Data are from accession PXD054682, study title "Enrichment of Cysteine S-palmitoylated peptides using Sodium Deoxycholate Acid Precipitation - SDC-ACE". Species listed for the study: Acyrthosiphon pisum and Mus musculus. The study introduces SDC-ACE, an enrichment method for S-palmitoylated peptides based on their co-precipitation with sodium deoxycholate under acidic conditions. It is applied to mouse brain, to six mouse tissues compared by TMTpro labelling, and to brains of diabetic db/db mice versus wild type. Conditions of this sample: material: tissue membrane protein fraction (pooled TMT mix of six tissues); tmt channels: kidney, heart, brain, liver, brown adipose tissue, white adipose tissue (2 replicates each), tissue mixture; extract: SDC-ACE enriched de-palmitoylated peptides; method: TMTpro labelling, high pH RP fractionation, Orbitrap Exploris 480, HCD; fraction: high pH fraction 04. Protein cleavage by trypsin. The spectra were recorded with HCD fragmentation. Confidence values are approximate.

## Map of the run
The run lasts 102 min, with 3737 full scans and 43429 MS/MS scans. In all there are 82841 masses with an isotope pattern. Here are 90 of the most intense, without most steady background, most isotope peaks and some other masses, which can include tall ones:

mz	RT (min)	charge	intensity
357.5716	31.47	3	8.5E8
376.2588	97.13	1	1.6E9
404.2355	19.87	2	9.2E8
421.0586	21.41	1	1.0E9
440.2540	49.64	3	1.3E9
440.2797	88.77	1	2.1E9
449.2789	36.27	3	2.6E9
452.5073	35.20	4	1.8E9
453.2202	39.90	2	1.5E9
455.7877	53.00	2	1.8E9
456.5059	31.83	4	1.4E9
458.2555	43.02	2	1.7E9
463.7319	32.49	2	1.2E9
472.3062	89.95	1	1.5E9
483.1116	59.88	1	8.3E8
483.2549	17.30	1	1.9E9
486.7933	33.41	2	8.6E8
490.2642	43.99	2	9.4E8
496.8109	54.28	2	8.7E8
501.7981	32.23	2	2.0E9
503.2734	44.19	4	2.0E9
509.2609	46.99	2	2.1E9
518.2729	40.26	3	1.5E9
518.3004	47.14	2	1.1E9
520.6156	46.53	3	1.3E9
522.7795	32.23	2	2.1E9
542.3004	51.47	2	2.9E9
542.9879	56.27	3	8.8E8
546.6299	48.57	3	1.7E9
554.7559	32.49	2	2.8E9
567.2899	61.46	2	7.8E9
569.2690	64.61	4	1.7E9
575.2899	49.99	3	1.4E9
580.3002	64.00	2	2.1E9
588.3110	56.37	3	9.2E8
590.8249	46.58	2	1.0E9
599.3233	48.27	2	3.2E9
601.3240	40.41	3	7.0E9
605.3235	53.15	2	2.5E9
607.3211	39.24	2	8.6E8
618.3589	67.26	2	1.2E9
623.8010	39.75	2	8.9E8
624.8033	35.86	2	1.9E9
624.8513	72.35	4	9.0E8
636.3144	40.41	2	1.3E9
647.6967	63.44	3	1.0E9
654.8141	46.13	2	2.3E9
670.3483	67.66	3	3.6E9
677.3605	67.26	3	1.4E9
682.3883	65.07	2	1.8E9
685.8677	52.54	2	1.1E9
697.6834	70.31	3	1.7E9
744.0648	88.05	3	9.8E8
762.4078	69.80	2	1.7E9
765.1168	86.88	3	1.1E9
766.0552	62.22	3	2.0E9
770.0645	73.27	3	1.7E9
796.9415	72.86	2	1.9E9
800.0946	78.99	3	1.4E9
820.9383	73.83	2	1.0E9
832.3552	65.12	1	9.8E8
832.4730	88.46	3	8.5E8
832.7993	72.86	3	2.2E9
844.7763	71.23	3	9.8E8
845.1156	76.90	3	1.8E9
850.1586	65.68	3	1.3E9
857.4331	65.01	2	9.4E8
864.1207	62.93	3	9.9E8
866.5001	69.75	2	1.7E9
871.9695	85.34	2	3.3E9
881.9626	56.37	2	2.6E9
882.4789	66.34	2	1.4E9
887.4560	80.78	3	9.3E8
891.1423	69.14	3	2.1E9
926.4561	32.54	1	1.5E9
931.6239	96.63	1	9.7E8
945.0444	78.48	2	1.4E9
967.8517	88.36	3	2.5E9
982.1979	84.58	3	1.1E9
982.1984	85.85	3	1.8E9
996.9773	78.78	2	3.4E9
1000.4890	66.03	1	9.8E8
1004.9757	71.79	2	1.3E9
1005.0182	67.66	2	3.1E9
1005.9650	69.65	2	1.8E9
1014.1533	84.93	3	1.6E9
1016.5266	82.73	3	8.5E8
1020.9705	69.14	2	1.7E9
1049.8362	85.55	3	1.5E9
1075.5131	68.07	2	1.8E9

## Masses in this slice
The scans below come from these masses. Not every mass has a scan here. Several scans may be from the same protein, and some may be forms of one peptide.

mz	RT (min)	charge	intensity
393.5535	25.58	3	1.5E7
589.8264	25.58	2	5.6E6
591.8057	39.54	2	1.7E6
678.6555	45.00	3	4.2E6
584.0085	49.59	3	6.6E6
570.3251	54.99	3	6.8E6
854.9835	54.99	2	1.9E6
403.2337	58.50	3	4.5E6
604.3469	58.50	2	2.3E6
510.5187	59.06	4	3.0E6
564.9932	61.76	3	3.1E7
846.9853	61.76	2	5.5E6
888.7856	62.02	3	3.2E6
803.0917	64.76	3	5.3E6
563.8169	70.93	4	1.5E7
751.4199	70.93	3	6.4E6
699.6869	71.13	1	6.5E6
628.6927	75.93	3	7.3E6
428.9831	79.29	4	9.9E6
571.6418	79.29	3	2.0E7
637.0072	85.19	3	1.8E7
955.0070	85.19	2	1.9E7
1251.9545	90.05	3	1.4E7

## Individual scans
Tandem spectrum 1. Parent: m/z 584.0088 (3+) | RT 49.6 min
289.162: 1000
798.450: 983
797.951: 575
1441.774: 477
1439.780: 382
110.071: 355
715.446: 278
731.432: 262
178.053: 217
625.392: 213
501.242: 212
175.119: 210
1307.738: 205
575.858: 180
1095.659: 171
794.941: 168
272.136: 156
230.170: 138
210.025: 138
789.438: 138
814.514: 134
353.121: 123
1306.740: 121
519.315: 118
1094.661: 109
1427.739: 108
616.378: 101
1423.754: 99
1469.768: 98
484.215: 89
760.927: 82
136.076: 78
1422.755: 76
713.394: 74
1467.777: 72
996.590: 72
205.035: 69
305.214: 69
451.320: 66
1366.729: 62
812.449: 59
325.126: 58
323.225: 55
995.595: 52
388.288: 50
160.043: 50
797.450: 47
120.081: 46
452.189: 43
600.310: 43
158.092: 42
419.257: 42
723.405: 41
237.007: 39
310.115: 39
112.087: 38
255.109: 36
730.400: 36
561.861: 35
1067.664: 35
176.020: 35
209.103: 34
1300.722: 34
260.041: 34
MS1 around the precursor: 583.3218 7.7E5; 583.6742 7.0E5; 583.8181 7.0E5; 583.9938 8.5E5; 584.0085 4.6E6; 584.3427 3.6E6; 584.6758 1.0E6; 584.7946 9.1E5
Peaks accounted for: 112.087 [immonium R-17], 158.092 [y1-17], 175.119 [y1], 272.136 [y2-17], 289.162 [y2], 305.214 [cleaved tag], 419.257 [b1], 484.215 [y4-17], 501.242 [y4], 519.315 [b4(2+)], 575.858 [b5(2+)], 600.310 [y5], 625.392 [b6(2+)], 713.394 [y6], 731.432 [b8(2+)]
Top hit: [TMTpro]-NGK[TMTpro]ELVPDNR
Probability: 0.99
Source protein: Myosin-binding protein C, cardiac-type (Mybpc3, O70468)

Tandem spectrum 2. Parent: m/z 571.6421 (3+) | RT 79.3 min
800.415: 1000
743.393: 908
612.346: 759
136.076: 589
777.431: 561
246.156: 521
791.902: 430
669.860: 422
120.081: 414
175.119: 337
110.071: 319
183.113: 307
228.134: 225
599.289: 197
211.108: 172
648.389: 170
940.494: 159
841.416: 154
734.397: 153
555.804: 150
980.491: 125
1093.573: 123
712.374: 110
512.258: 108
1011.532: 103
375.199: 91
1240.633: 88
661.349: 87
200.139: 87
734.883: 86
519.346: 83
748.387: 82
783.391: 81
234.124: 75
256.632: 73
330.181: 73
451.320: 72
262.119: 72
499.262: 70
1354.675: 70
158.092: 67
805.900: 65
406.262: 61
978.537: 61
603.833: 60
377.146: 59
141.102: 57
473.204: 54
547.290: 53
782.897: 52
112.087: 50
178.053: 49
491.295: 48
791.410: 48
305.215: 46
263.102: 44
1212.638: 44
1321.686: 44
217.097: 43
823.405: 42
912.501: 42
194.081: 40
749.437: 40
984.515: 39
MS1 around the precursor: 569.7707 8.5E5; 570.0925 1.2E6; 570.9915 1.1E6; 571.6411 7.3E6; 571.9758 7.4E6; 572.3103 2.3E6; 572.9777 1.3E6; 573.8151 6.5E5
Peaks accounted for: 110.071 [immonium H], 112.087 [immonium R-17], 120.081 [immonium F], 158.092 [y1-17], 175.119 [y1], 200.139 [a2], 211.108 [b2-17], 228.134 [b2], 234.124 [internal NF-28], 246.156 [y2], 256.632 [y4(2+)], 262.119 [internal NF], 263.102 [internal FD], 375.199 [b3], 377.146 [internal NFD], 473.204 [b4-17], 499.262 [y8(2+)], 512.258 [y4], 547.290 [y9-17(2+)], 555.804 [y9(2+)], 599.289 [y5], 603.833 [y10-17(2+)], 612.346 [y10(2+)], 661.349 [b11-17(2+)], 669.860 [b11(2+)], 712.374 [y6], 734.883 [y12-17(2+)], 743.393 [y12(2+)], 791.410 [y13-18(2+)], 791.902 [y13-17(2+)], 800.415 [y13(2+)], 823.405 [y7-18], 841.416 [y7], 980.491 [y8-17], 984.515 [b8-17], 1093.573 [y9-17], 1321.686 [b11-17]
Top hit: LNFDLLRELSHEAR
Probability: 0.99
Source protein: Myosin-binding protein C, cardiac-type (Mybpc3, O70468)

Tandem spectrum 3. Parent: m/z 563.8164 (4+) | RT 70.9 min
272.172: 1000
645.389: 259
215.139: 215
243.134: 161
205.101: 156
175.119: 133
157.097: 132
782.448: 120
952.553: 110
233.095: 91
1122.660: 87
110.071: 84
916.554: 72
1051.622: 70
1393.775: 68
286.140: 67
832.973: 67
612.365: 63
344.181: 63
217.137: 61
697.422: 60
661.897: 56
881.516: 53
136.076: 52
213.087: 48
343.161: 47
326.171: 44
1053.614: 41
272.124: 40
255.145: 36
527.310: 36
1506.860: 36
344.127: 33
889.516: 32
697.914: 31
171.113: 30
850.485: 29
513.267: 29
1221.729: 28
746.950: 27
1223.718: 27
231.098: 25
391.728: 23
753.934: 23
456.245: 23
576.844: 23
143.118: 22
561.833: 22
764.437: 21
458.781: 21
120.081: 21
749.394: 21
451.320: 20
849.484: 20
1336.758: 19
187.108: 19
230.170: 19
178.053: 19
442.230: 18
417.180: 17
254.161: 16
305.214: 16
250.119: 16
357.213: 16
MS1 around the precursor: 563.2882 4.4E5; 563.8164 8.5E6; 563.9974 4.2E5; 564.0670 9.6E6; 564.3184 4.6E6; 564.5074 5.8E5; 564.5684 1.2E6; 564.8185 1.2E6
Peaks accounted for: 110.071 [immonium H], 143.118 [internal LG-28], 171.113 [internal LG], 175.119 [y1], 205.101 [internal TM-28], 213.087 [internal DP], 215.139 [a2], 231.098 [internal ET], 233.095 [internal TM], 243.134 [b2], 254.161 [y2-18], 255.145 [y2-17], 272.124 [internal GDV], 272.172 [y2], 286.140 [internal LGD], 305.214 [cleaved tag], 326.171 [b3-18], 343.161 [internal GDVA], 344.181 [b3], 417.180 [internal MLGD], 458.781 [y5(2+)], 527.310 [y6(2+)], 576.844 [y7(2+)], 612.365 [y8(2+)], 645.389 [internal PK[TMTpro]D], 661.897 [y9(2+)], 697.422 [y10(2+)], 746.950 [y11(2+)], 782.448 [internal HPK[TMTpro]D], 832.973 [y13(2+)], 889.516 [y14(2+)], 916.554 [y5], 1053.614 [y6], 1223.718 [y8]
Top hit: IETMLGDVAVAVHPK[TMTpro]DPR
Probability: 0.99
Source protein: Valine--tRNA ligase (Vars1, Q9Z1Q9)

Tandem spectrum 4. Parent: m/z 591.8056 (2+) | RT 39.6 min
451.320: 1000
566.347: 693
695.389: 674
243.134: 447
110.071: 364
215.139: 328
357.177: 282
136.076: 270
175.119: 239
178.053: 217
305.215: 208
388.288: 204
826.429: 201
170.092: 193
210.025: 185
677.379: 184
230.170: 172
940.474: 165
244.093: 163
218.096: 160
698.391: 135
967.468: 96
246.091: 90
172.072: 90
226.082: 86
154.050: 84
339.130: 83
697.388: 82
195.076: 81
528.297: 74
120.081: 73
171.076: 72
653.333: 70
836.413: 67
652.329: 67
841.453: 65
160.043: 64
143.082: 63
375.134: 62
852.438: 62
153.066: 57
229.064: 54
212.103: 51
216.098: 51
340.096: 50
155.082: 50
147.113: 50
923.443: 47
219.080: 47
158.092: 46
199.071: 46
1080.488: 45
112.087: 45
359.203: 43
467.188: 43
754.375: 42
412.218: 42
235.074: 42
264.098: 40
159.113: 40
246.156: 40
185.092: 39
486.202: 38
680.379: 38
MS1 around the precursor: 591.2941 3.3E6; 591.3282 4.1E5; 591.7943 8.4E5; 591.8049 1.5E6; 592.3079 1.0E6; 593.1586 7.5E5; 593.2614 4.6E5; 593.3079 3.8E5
Peaks accounted for: 215.139 [a2], 216.098 [internal EN-28], 218.096 [internal NM-28], 226.082 [internal EN-18], 243.134 [b2], 244.093 [internal EN], 246.091 [internal NM], 305.215 [cleaved tag], 357.177 [b3], 375.134 [internal ENM], 451.320 [y1], 566.347 [y2], 677.379 [y3-18], 695.389 [y3], 826.429 [y4], 923.443 [y5-17], 940.474 [y5]
Top hit: IENMEDK[TMTpro]
Probability: 0.99
Source protein: Myosin-binding protein C, cardiac-type (Mybpc3, O70468)

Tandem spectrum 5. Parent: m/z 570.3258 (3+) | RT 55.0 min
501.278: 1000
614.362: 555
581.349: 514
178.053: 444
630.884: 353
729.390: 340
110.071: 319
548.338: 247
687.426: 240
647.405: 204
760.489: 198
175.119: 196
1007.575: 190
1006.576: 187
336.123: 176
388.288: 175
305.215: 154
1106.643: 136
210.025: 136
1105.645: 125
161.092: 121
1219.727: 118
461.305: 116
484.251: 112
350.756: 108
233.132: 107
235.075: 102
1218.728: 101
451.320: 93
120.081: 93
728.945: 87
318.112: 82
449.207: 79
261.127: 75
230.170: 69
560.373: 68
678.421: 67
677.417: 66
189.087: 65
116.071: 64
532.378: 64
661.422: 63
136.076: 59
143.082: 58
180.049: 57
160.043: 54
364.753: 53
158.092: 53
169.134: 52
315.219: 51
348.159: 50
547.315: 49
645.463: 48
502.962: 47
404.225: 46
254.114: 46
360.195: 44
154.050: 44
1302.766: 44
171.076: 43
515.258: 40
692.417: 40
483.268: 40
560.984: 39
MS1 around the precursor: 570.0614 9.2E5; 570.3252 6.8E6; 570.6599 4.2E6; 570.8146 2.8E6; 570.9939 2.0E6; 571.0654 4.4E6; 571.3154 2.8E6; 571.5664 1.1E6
Peaks accounted for: 158.092 [y1-17], 161.092 [a2], 171.076 [b2-18], 175.119 [y1], 189.087 [b2], 233.132 [internal M[Oxidation]L-28], 235.075 [internal SM[Oxidation]], 261.127 [internal M[Oxidation]L], 305.215 [cleaved tag], 318.112 [b3-18], 336.123 [b3], 348.159 [internal SM[Oxidation]L], 360.195 [internal M[Oxidation]LV], 404.225 [y4], 449.207 [b4], 483.268 [y5-18], 484.251 [y5-17], 501.278 [y5], 532.378 [internal VK[TMTpro]], 548.338 [internal K[TMTpro]D], 581.349 [y8(2+)], 614.362 [y6], 630.884 [y9(2+)], 645.463 [internal LVK[TMTpro]], 647.405 [internal VK[TMTpro]D], 661.422 [internal K[TMTpro]DL], 678.421 [y10-18(2+)], 687.426 [y10(2+)], 729.390 [y7], 760.489 [internal LVK[TMTpro]D]
Top hit: TSM[Oxidation]LVK[TMTpro]DLPTGAR
Probability: 0.99
Source protein: a variant or close relative of Myosin-binding protein C, cardiac-type (Mybpc3, O70468)

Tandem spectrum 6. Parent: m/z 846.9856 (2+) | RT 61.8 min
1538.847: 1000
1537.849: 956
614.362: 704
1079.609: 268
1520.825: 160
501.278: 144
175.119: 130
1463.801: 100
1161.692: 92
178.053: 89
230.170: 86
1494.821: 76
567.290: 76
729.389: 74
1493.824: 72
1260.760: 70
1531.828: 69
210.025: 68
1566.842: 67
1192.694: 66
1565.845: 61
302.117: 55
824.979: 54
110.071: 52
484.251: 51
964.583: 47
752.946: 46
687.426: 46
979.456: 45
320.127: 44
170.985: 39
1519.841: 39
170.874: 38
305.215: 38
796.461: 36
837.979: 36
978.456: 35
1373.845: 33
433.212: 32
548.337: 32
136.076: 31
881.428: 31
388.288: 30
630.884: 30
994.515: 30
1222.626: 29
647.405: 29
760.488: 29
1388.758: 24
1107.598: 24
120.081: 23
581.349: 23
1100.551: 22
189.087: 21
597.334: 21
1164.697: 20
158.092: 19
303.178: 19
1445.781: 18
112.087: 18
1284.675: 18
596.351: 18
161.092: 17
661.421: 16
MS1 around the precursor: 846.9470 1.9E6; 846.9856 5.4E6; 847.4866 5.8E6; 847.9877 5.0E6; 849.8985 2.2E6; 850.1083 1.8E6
Relative to scan 5, this peptide measures about 16.00 Da lighter. Recurring here: that scan's b2, y1, y5, y6, y7, y8(2+), y9(2+) and y10(2+). Moved by the same mass: that scan's b3 to 320.127, b4 to 433.212.
Peaks accounted for: 112.087 [immonium R-17], 158.092 [y1-17], 161.092 [a2], 175.119 [y1], 189.087 [b2], 302.117 [b3-18], 303.178 [y3], 305.215 [cleaved tag], 320.127 [b3], 433.212 [b4], 484.251 [y5-17], 501.278 [y5], 581.349 [y8(2+)], 596.351 [y6-18], 597.334 [y6-17], 614.362 [y6], 630.884 [y9(2+)], 647.405 [internal VK[TMTpro]D], 661.421 [internal K[TMTpro]DL], 687.426 [y10(2+)], 729.389 [y7], 752.946 [y11(2+)], 760.488 [internal LVK[TMTpro]D], 796.461 [y12(2+)], 837.979 [prec-18(2+)], 964.583 [b6], 1079.609 [b7], 1161.692 [y8], 1164.697 [a8], 1192.694 [b8], 1260.760 [y9], 1373.845 [y10]
Top hit: TSMLVK[TMTpro]DLPTGAR
Probability: 0.99
Source protein: a variant or close relative of Myosin-binding protein C, cardiac-type (Mybpc3, O70468)

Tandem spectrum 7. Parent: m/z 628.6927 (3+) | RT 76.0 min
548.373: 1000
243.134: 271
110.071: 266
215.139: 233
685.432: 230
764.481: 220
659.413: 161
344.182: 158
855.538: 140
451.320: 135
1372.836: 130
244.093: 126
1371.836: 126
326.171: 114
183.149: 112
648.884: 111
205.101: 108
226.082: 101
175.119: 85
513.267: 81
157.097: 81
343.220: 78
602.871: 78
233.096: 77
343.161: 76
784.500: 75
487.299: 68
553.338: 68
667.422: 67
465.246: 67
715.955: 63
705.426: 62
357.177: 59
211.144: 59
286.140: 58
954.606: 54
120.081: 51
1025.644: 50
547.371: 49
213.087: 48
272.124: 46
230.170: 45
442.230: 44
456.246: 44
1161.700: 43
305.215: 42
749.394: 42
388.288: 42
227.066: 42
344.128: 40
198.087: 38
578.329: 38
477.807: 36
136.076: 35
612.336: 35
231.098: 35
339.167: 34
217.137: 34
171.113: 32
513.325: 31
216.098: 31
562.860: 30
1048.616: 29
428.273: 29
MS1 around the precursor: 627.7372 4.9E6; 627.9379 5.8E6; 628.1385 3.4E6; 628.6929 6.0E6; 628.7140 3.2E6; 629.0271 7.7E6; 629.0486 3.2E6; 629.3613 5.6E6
Relative to scan 3, the neutral mass is about 368.18 Da lighter. The peaks in common include that scan's b2 and b3. Shifted by that mass, divided by the ion's charge: scan 3's y5 to 548.373 (y2 here), y6 to 685.432 (y3 here), y6(2+) to 343.220 (y3(2+) here), y8 to 855.538 (y5 here), y8(2+) to 428.273 (y5(2+) here).
Peaks accounted for: 110.071 [immonium H], 171.113 [internal LG], 205.101 [internal TM-28], 213.087 [internal ET-18], 215.139 [a2], 231.098 [internal ET], 233.096 [internal TM], 243.134 [b2], 272.124 [internal GDV], 286.140 [internal LGD], 305.215 [cleaved tag], 326.171 [b3-18], 343.161 [internal GDVA], 343.220 [y3(2+)], 344.182 [b3], 428.273 [y5(2+)], 451.320 [y1], 477.807 [y6(2+)], 513.325 [y7(2+)], 548.373 [y2], 562.860 [y8(2+)], 648.884 [y10(2+)], 667.422 [y3-18], 685.432 [y3], 705.426 [y11(2+)], 784.500 [y4], 855.538 [y5], 954.606 [y6], 1025.644 [y7]
Top hit: IETMLGDVAVAVHPK[TMTpro]
Probability: 0.99
Source protein: Valine--tRNA ligase (Vars1, Q9Z1Q9)

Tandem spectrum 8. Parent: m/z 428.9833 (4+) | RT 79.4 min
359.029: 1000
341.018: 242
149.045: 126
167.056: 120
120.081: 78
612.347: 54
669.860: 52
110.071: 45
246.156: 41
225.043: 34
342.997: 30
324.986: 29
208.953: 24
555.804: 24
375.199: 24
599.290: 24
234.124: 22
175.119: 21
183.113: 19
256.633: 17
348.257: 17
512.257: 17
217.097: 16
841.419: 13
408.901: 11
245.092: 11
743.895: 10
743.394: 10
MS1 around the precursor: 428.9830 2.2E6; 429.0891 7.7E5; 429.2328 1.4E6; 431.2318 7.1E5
The same neutral mass as scan 2, in a different charge state and at about the same time. Recurring here: that scan's y2, y4, y4(2+), y5, y7, y9(2+), y10(2+) and y12(2+).
Peaks accounted for: 110.071 [immonium H], 120.081 [immonium F], 175.119 [y1], 246.156 [y2], 256.633 [y4(2+)], 375.199 [b3], 512.257 [y4], 555.804 [y9(2+)], 599.290 [y5], 612.347 [y10(2+)], 669.860 [b11(2+)], 743.394 [y12(2+)], 743.895 [y12(2+)+i], 841.419 [y7]
Top hit: LNFDLLRELSHEAR
Probability: 0.99
Source protein: Myosin-binding protein C, cardiac-type (Mybpc3, O70468)

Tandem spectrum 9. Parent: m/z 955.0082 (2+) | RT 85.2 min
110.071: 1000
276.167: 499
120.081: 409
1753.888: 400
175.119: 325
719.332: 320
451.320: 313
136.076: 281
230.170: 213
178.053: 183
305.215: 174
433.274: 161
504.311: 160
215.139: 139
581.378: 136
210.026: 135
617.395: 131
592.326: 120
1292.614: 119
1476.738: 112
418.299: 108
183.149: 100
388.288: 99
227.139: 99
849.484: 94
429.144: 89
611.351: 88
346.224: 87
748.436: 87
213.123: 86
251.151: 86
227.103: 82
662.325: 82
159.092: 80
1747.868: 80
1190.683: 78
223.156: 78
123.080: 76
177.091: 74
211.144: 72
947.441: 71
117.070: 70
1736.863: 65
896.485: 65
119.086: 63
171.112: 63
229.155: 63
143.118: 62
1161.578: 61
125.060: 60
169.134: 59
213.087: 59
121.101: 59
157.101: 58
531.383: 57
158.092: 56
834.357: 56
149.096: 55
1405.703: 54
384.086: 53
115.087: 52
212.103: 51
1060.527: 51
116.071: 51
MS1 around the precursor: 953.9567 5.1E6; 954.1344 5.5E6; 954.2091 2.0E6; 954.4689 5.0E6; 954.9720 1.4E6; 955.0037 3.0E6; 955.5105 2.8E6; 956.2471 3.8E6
Peaks accounted for: 158.092 [y1-17], 175.119 [y1], 276.167 [y2], 305.215 [cleaved tag], 433.274 [b1], 504.311 [b2], 617.395 [b3], 719.332 [y6], 748.436 [b4], 834.357 [y7], 849.484 [b5], 947.441 [y8], 1060.527 [y9], 1161.578 [y10], 1190.683 [b8], 1292.614 [y11], 1405.703 [y12], 1476.738 [y13]
Top hit: [TMTpro]-QAIMTILDQEADTR
Probability: 0.99
Source protein: Meprin A subunit alpha (Mep1a, P28825)

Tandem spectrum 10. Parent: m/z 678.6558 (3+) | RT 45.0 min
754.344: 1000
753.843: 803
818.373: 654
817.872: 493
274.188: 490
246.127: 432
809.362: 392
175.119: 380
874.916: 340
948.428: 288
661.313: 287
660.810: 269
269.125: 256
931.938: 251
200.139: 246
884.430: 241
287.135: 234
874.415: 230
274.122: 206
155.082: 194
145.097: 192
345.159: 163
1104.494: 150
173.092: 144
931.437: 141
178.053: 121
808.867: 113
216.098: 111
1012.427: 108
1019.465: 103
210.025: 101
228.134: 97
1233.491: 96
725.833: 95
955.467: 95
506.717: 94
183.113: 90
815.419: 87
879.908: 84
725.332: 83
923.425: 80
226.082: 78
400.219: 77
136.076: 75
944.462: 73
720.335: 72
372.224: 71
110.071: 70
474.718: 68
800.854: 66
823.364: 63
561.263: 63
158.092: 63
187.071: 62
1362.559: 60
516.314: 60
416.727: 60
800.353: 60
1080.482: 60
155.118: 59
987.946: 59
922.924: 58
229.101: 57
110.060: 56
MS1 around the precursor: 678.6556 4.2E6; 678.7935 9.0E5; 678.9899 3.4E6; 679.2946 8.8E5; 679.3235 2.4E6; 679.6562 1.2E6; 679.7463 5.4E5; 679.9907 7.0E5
Peaks accounted for: 145.097 [a2], 155.082 [b2-18], 158.092 [y1-17], 173.092 [b2], 175.119 [y1], 187.071 [internal GE], 200.139 [internal NL-28], 216.098 [internal TN], 228.134 [internal NL], 269.125 [b3-18], 274.188 [y2], 287.135 [b3], 372.224 [a4], 400.219 [b4], 416.727 [y6(2+)], 516.314 [y4], 561.263 [y8(2+)], 660.810 [y10(2+)], 661.313 [y10(2+)+i], 725.332 [y11(2+)], 725.833 [y11(2+)+i], 753.843 [y12(2+)], 754.344 [y12(2+)+i], 808.867 [y13-18(2+)], 809.362 [y13-17(2+)], 815.419 [y6-17], 817.872 [y13(2+)], 818.373 [y13(2+)+i], 874.415 [y14(2+)], 874.916 [y14(2+)+i], 922.924 [y15-17(2+)], 923.425 [y15-17(2+)+i], 931.437 [y15(2+)], 931.938 [y15(2+)+i], 944.462 [y7-17], 1104.494 [y8-17]
Top hit: ATNLQGEAQC[Carbamidomethyl]EC[Carbamidomethyl]RLEVR
Probability: 0.99
Source protein: Myosin-binding protein C, cardiac-type (Mybpc3, O70468)

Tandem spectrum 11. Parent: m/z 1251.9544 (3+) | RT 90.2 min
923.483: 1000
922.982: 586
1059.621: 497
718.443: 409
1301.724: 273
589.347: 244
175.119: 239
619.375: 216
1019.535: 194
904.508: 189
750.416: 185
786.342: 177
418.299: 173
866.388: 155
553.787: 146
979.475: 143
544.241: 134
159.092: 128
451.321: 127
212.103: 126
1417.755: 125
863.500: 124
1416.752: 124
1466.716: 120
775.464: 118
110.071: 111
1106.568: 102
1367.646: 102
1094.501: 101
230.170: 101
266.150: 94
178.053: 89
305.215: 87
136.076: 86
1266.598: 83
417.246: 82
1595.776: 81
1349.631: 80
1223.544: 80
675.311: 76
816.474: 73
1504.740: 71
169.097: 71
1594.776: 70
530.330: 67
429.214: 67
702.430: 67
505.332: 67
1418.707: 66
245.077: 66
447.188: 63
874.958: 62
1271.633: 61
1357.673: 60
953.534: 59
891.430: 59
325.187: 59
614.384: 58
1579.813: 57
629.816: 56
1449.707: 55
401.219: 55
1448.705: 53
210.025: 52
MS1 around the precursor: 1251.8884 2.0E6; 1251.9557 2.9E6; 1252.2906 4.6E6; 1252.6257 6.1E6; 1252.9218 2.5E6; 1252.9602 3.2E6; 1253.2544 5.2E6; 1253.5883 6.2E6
Peaks accounted for: 136.076 [immonium Y], 159.092 [immonium W], 169.097 [internal PA], 175.119 [y1], 245.077 [internal ED], 266.150 [internal PPA], 305.215 [cleaved tag], 325.187 [internal QPV], 417.246 [y3], 418.299 [b1], 429.214 [internal PPAY], 447.188 [internal PAYD], 505.332 [b2], 530.330 [y4], 544.241 [internal PPAYD], 619.375 [b3], 718.443 [b4], 750.416 [y6], 775.464 [b5], 863.500 [y7], 904.508 [b6], 922.982 [y17(2+)], 923.483 [y17(2+)+i], 1019.535 [b7], 1059.621 [y9], 1106.568 [b8], 1266.598 [b9], 1301.724 [y12], 1349.631 [b10-18], 1367.646 [b10], 1416.752 [y13], 1417.755 [y13+i], 1448.705 [b11-18], 1449.707 [b11-18+i], 1466.716 [b11], 1579.813 [y14], 1594.776 [b12], 1595.776 [b12+i]
Top hit: [TMTpro]-ISNVGEDSC[Carbamidomethyl]TVQWEPPAYDGGQPVLGYILER
Probability: 0.99
Source protein: Myosin-binding protein C, cardiac-type (Mybpc3, O70468)

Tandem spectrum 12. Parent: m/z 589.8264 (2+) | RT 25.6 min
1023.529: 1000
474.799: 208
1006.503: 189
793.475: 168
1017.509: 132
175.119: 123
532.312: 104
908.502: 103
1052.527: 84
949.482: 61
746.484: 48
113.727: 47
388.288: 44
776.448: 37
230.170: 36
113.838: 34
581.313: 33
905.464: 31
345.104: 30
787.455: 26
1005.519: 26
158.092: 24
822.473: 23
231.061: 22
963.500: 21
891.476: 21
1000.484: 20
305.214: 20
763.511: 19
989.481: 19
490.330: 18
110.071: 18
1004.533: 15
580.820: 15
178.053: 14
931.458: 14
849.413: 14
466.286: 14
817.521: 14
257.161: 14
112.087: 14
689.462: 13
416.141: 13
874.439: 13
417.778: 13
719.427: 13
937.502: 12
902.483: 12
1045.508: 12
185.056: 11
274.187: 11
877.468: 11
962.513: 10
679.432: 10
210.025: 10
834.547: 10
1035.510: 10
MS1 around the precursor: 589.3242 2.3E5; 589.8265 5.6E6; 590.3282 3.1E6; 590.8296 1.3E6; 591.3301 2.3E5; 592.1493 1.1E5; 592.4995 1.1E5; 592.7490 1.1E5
Peaks accounted for: 112.087 [immonium R-17], 158.092 [y1-17], 175.119 [y1], 231.061 [b2], 257.161 [y2-17], 274.187 [y2], 305.214 [cleaved tag], 345.104 [b3], 416.141 [b4], 417.778 [y5(2+)], 466.286 [y6-17(2+)], 474.799 [y6(2+)], 532.312 [y7(2+)], 580.820 [prec-18(2+)], 581.313 [prec-17(2+)], 689.462 [y3-17], 746.484 [y4-17], 763.511 [y4], 817.521 [y5-17], 834.547 [y5], 877.468 [a6], 905.464 [b6], 1004.533 [b7]
Top hit: DDNAGK[TMTpro]VR
Probability: 0.99
Source protein: Meprin A subunit alpha (Mep1a, P28825)

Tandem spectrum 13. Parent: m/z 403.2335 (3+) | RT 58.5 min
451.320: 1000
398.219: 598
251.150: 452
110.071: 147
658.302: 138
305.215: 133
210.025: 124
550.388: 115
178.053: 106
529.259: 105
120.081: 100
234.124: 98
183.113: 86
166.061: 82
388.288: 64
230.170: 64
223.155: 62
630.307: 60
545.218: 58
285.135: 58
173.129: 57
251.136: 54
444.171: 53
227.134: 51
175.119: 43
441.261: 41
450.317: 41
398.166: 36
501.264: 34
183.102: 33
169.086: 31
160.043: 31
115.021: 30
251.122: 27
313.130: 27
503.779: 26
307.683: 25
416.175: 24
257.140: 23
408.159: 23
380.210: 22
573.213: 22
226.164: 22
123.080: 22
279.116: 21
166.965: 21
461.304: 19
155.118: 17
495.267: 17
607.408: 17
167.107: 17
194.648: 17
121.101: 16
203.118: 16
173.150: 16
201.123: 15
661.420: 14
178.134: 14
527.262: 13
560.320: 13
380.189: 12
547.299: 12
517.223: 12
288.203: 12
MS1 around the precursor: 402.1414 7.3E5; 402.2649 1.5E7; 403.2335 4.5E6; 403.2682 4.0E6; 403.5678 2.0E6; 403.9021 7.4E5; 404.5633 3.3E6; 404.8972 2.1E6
Peaks accounted for: 110.071 [immonium H], 120.081 [immonium F], 223.155 [a2], 226.164 [y1(2+)], 251.122 [internal FM-28], 251.150 [b2], 257.140 [internal HF-28], 279.116 [internal FM], 285.135 [internal HF], 305.215 [cleaved tag], 380.210 [b3-18], 398.219 [b3], 408.159 [internal FME], 416.175 [internal HFM], 451.320 [y1], 501.264 [a4], 529.259 [b4], 545.218 [internal HFME], 550.388 [y2], 630.307 [a5], 658.302 [b5], 661.420 [y3-18]
Top hit: LHFMEVK[TMTpro]
Probability: 0.95
Source protein: Myosin-binding protein C, cardiac-type (Mybpc3, O70468)

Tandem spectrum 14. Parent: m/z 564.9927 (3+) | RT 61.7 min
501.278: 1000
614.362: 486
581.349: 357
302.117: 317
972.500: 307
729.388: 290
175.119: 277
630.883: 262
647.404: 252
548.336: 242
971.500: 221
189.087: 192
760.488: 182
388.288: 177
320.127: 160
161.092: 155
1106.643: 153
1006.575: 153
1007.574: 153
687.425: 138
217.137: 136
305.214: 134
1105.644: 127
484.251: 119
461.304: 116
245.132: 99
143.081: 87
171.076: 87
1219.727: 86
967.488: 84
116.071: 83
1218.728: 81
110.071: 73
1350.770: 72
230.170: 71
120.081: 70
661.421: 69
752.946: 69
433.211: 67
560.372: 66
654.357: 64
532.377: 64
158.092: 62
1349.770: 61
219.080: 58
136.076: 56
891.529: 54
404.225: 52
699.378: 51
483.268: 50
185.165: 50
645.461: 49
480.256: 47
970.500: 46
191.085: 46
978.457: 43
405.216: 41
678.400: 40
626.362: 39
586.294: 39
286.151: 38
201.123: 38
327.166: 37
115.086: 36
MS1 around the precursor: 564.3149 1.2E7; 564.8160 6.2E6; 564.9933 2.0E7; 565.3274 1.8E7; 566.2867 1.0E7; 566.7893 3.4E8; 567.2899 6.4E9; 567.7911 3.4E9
Same neutral mass as scan 6, in a different charge state and at about the same time. Shared peaks include that scan's y1, y5, y6, y7, y8(2+), y9(2+), y10(2+) and y11(2+).
Peaks accounted for: 158.092 [y1-17], 161.092 [a2], 171.076 [b2-18], 175.119 [y1], 189.087 [b2], 191.085 [internal SM-28], 217.137 [internal ML-28], 219.080 [internal SM], 245.132 [internal ML], 286.151 [y3-17], 302.117 [b3-18], 305.214 [cleaved tag], 320.127 [b3], 327.166 [internal PTGA], 404.225 [y4], 405.216 [a4], 433.211 [b4], 483.268 [y5-18], 484.251 [y5-17], 501.278 [y5], 532.377 [internal VK[TMTpro]], 548.336 [internal K[TMTpro]D], 581.349 [y8(2+)], 614.362 [y6], 630.883 [y9(2+)], 645.461 [internal LVK[TMTpro]], 647.404 [internal VK[TMTpro]D], 661.421 [internal K[TMTpro]DL], 687.425 [y10(2+)], 729.388 [y7], 752.946 [y11(2+)], 760.488 [internal LVK[TMTpro]D]
Top hit: TSMLVK[TMTpro]DLPTGAR
Probability: 0.99
Source protein: a variant or close relative of Myosin-binding protein C, cardiac-type (Mybpc3, O70468)

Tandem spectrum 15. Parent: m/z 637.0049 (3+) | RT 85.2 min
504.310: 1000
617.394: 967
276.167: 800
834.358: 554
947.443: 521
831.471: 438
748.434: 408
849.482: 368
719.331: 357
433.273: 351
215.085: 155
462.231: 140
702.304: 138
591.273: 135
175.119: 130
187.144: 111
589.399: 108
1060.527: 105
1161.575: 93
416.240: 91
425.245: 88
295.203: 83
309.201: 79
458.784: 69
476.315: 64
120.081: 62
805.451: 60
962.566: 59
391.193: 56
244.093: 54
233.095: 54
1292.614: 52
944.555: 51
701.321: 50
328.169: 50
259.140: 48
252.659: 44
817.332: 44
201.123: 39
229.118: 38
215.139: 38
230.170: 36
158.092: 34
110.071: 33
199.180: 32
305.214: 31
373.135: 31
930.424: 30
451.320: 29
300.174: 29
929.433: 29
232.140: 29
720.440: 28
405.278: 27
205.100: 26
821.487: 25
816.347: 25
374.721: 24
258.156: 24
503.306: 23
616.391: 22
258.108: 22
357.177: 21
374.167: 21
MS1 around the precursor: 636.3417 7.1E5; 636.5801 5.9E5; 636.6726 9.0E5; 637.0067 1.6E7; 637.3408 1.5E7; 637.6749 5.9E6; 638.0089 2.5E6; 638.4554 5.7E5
Same neutral mass as scan 9, at another charge and at about the same time. The peaks in common include that scan's y1, y2, y6, y7, y8, y9, y10 and y11.
Peaks accounted for: 158.092 [y1-17], 175.119 [y1], 187.144 [internal TI-28], 201.123 [internal LD-28], 205.100 [internal MT-28], 215.085 [internal MT-18], 215.139 [internal TI], 229.118 [internal LD], 233.095 [internal MT], 244.093 [internal DQ], 258.108 [internal QE], 258.156 [y2-18], 259.140 [y2-17], 276.167 [y2], 305.214 [cleaved tag], 357.177 [internal LDQ], 373.135 [internal DQE], 374.167 [y3-17], 391.193 [y3], 405.278 [a1], 433.273 [b1], 462.231 [y4], 476.315 [a2], 504.310 [b2], 589.399 [a3], 591.273 [y5], 617.394 [b3], 701.321 [y6-18], 702.304 [y6-17], 719.331 [y6], 720.440 [a4], 748.434 [b4], 816.347 [y7-18], 817.332 [y7-17], 821.487 [a5], 831.471 [b5-18], 834.358 [y7], 849.482 [b5], 929.433 [y8-18], 930.424 [y8-17], 944.555 [b6-18], 947.443 [y8], 962.566 [b6], 1060.527 [y9], 1161.575 [y10], 1292.614 [y11]
Top hit: [TMTpro]-QAIMTILDQEADTR
Probability: 0.99
Source protein: Meprin A subunit alpha (Mep1a, P28825)

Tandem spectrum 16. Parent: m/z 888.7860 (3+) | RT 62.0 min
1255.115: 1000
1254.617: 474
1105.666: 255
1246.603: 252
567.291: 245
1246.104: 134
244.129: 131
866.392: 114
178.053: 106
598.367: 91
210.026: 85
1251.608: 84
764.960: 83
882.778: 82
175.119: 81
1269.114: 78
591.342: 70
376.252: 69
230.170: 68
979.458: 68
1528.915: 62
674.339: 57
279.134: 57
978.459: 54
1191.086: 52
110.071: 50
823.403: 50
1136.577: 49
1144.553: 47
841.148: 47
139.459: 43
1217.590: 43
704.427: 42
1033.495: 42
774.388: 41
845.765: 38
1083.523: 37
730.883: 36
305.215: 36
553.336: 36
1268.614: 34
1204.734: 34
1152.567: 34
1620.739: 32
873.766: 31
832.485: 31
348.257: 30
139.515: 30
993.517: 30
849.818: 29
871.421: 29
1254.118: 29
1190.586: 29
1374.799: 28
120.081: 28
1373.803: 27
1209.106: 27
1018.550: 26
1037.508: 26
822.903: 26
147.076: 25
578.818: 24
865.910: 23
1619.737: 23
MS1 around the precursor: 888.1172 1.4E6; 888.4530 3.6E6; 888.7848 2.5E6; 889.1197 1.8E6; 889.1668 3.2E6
Peaks accounted for: 147.076 [y1], 244.129 [y2], 305.215 [cleaved tag], 348.257 [a1], 376.252 [b1], 578.818 [y9(2+)], 591.342 [b3], 598.367 [y5], 704.427 [b4], 822.903 [y13(2+)], 823.403 [y13(2+)+i], 832.485 [b5], 1018.550 [b7]
Top hit: [TMTpro]-ATNLQGEAQC[Carbamidomethyl]EC[Carbamidomethyl]RLEVRVPQ at M+2
Probability: 0.90
Source protein: Myosin-binding protein C, cardiac-type (Mybpc3, O70468)

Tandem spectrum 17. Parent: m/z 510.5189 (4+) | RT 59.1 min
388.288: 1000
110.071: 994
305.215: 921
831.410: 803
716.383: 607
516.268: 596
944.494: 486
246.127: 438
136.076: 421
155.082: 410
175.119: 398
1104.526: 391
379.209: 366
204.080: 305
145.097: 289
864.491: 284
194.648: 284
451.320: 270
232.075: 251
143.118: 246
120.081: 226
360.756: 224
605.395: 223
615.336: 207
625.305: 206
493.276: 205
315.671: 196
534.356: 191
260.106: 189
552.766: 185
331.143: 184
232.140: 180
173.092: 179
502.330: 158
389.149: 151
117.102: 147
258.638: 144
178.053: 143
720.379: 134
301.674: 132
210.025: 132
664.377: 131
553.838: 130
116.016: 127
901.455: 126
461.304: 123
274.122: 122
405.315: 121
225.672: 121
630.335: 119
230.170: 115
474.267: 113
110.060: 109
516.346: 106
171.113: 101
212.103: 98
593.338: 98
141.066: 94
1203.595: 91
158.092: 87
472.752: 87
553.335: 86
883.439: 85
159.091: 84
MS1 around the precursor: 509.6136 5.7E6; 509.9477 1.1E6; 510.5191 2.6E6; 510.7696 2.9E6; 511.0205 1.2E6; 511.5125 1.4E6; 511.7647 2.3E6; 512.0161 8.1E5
Peaks accounted for: 110.071 [immonium H], 120.081 [immonium F], 143.118 [internal AV-28], 145.097 [a2], 155.082 [b2-18], 158.092 [y1-17], 171.113 [internal AV], 173.092 [b2], 175.119 [y1], 204.080 [internal C[Carbamidomethyl]A-28], 232.075 [internal C[Carbamidomethyl]A], 232.140 [y2], 246.127 [internal C[Carbamidomethyl]L-28], 258.638 [y4(2+)], 260.106 [internal VC[Carbamidomethyl]], 274.122 [internal C[Carbamidomethyl]L], 305.215 [cleaved tag], 331.143 [internal C[Carbamidomethyl]AV], 379.209 [y3], 389.149 [internal C[Carbamidomethyl]LD], 472.752 [y8(2+)], 516.268 [y4], 516.346 [internal TK[TMTpro]-18], 534.356 [internal TK[TMTpro]], 552.766 [y9(2+)], 593.338 [internal K[TMTpro]C[Carbamidomethyl]], 605.395 [b3], 615.336 [y5], 664.377 [internal K[TMTpro]C[Carbamidomethyl]A], 716.383 [y6], 831.410 [y7], 944.494 [y8], 1104.526 [y9], 1203.595 [y10]
Top hit: ATK[TMTpro]C[Carbamidomethyl]AVC[Carbamidomethyl]LDTVHFGR
Probability: 0.99
Source protein: Citron Rho-interacting kinase (Cit, P49025)

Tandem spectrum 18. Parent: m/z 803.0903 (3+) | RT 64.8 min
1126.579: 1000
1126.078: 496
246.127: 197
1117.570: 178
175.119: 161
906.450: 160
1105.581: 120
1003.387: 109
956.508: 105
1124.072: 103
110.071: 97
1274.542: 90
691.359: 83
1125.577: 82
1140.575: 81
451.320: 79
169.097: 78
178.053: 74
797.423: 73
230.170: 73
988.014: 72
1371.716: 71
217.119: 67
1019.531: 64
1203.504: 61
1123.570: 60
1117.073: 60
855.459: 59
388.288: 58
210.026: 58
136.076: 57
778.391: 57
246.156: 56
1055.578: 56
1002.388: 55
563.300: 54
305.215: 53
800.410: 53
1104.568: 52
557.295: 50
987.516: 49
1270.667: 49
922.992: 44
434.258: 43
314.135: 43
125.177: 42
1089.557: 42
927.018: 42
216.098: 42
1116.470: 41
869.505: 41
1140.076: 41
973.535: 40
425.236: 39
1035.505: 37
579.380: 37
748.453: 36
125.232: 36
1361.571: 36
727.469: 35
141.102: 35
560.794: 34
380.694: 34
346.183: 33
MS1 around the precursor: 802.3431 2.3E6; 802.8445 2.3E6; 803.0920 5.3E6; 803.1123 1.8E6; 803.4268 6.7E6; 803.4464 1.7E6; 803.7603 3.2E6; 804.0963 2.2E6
Peaks accounted for: 175.119 [y1], 305.215 [cleaved tag], 434.258 [b1], 557.295 [y4-17], 563.300 [b2], 691.359 [b3], 778.391 [b4], 797.423 [prec-17(3+)], 855.459 [y7-17], 906.450 [b5], 922.992 [y16(2+)], 956.508 [y8-17], 973.535 [y8], 987.516 [y17(2+)], 988.014 [y17(2+)+i], 1019.531 [b6], 1055.578 [y9-17], 1117.073 [b17(2+)], 1270.667 [y11-17], 1371.716 [y12-17]
Top hit: [TMTpro]-EEQSQITSQVTGQIGWRR
Probability: 0.90
Source protein: AP-2 complex subunit mu (Ap2m1, P84091)

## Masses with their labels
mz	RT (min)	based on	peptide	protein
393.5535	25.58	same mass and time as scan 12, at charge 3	DDNAGK[TMTpro]VR	Mep1a
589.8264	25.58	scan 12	DDNAGK[TMTpro]VR	Mep1a
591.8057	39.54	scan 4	IENMEDK[TMTpro]	Mybpc3
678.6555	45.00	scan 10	ATNLQGEAQC[Carbamidomethyl]EC[Carbamidomethyl]RLEVR	Mybpc3
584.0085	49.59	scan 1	[TMTpro]-NGK[TMTpro]ELVPDNR	Mybpc3
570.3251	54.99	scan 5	TSM[Oxidation]LVK[TMTpro]DLPTGAR	a variant or close relative of Mybpc3
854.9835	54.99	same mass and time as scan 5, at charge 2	TSM[Oxidation]LVK[TMTpro]DLPTGAR	a variant or close relative of Mybpc3
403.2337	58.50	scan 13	LHFMEVK[TMTpro]	Mybpc3
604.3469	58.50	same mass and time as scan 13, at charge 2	LHFMEVK[TMTpro]	Mybpc3
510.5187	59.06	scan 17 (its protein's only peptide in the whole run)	ATK[TMTpro]C[Carbamidomethyl]AVC[Carbamidomethyl]LDTVHFGR	Cit (rests on one peptide)
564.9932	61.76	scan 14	TSMLVK[TMTpro]DLPTGAR	a variant or close relative of Mybpc3
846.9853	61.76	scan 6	TSMLVK[TMTpro]DLPTGAR	a variant or close relative of Mybpc3
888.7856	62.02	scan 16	[TMTpro]-ATNLQGEAQC[Carbamidomethyl]EC[Carbamidomethyl]RLEVRVPQ at M+2	Mybpc3
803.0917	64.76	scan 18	[TMTpro]-EEQSQITSQVTGQIGWRR	Ap2m1
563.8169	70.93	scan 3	IETMLGDVAVAVHPK[TMTpro]DPR	Vars1
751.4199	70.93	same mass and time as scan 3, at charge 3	IETMLGDVAVAVHPK[TMTpro]DPR	Vars1
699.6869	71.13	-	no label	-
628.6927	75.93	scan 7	IETMLGDVAVAVHPK[TMTpro]	Vars1
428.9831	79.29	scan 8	LNFDLLRELSHEAR	Mybpc3
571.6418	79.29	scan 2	LNFDLLRELSHEAR	Mybpc3
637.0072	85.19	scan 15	[TMTpro]-QAIMTILDQEADTR	Mep1a
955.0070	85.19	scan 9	[TMTpro]-QAIMTILDQEADTR	Mep1a
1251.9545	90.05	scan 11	[TMTpro]-ISNVGEDSC[Carbamidomethyl]TVQWEPPAYDGGQPVLGYILER	Mybpc3

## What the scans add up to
- Scans 1, 2, 4, 5, 6, 8, 10, 11, 13, 14 and 16: 8 peptides of Myosin-binding protein C, cardiac-type (Mybpc3, O70468) or of its close relatives.
- Scans 3 and 7: 2 peptides of Valine--tRNA ligase (Vars1, Q9Z1Q9). These scans cover residues 537-554 of its 1263 residues.
- Scans 9, 12 and 15: 2 peptides of Meprin A subunit alpha (Mep1a, P28825). These scans cover residues 364-371 and 506-519 of its 747 residues.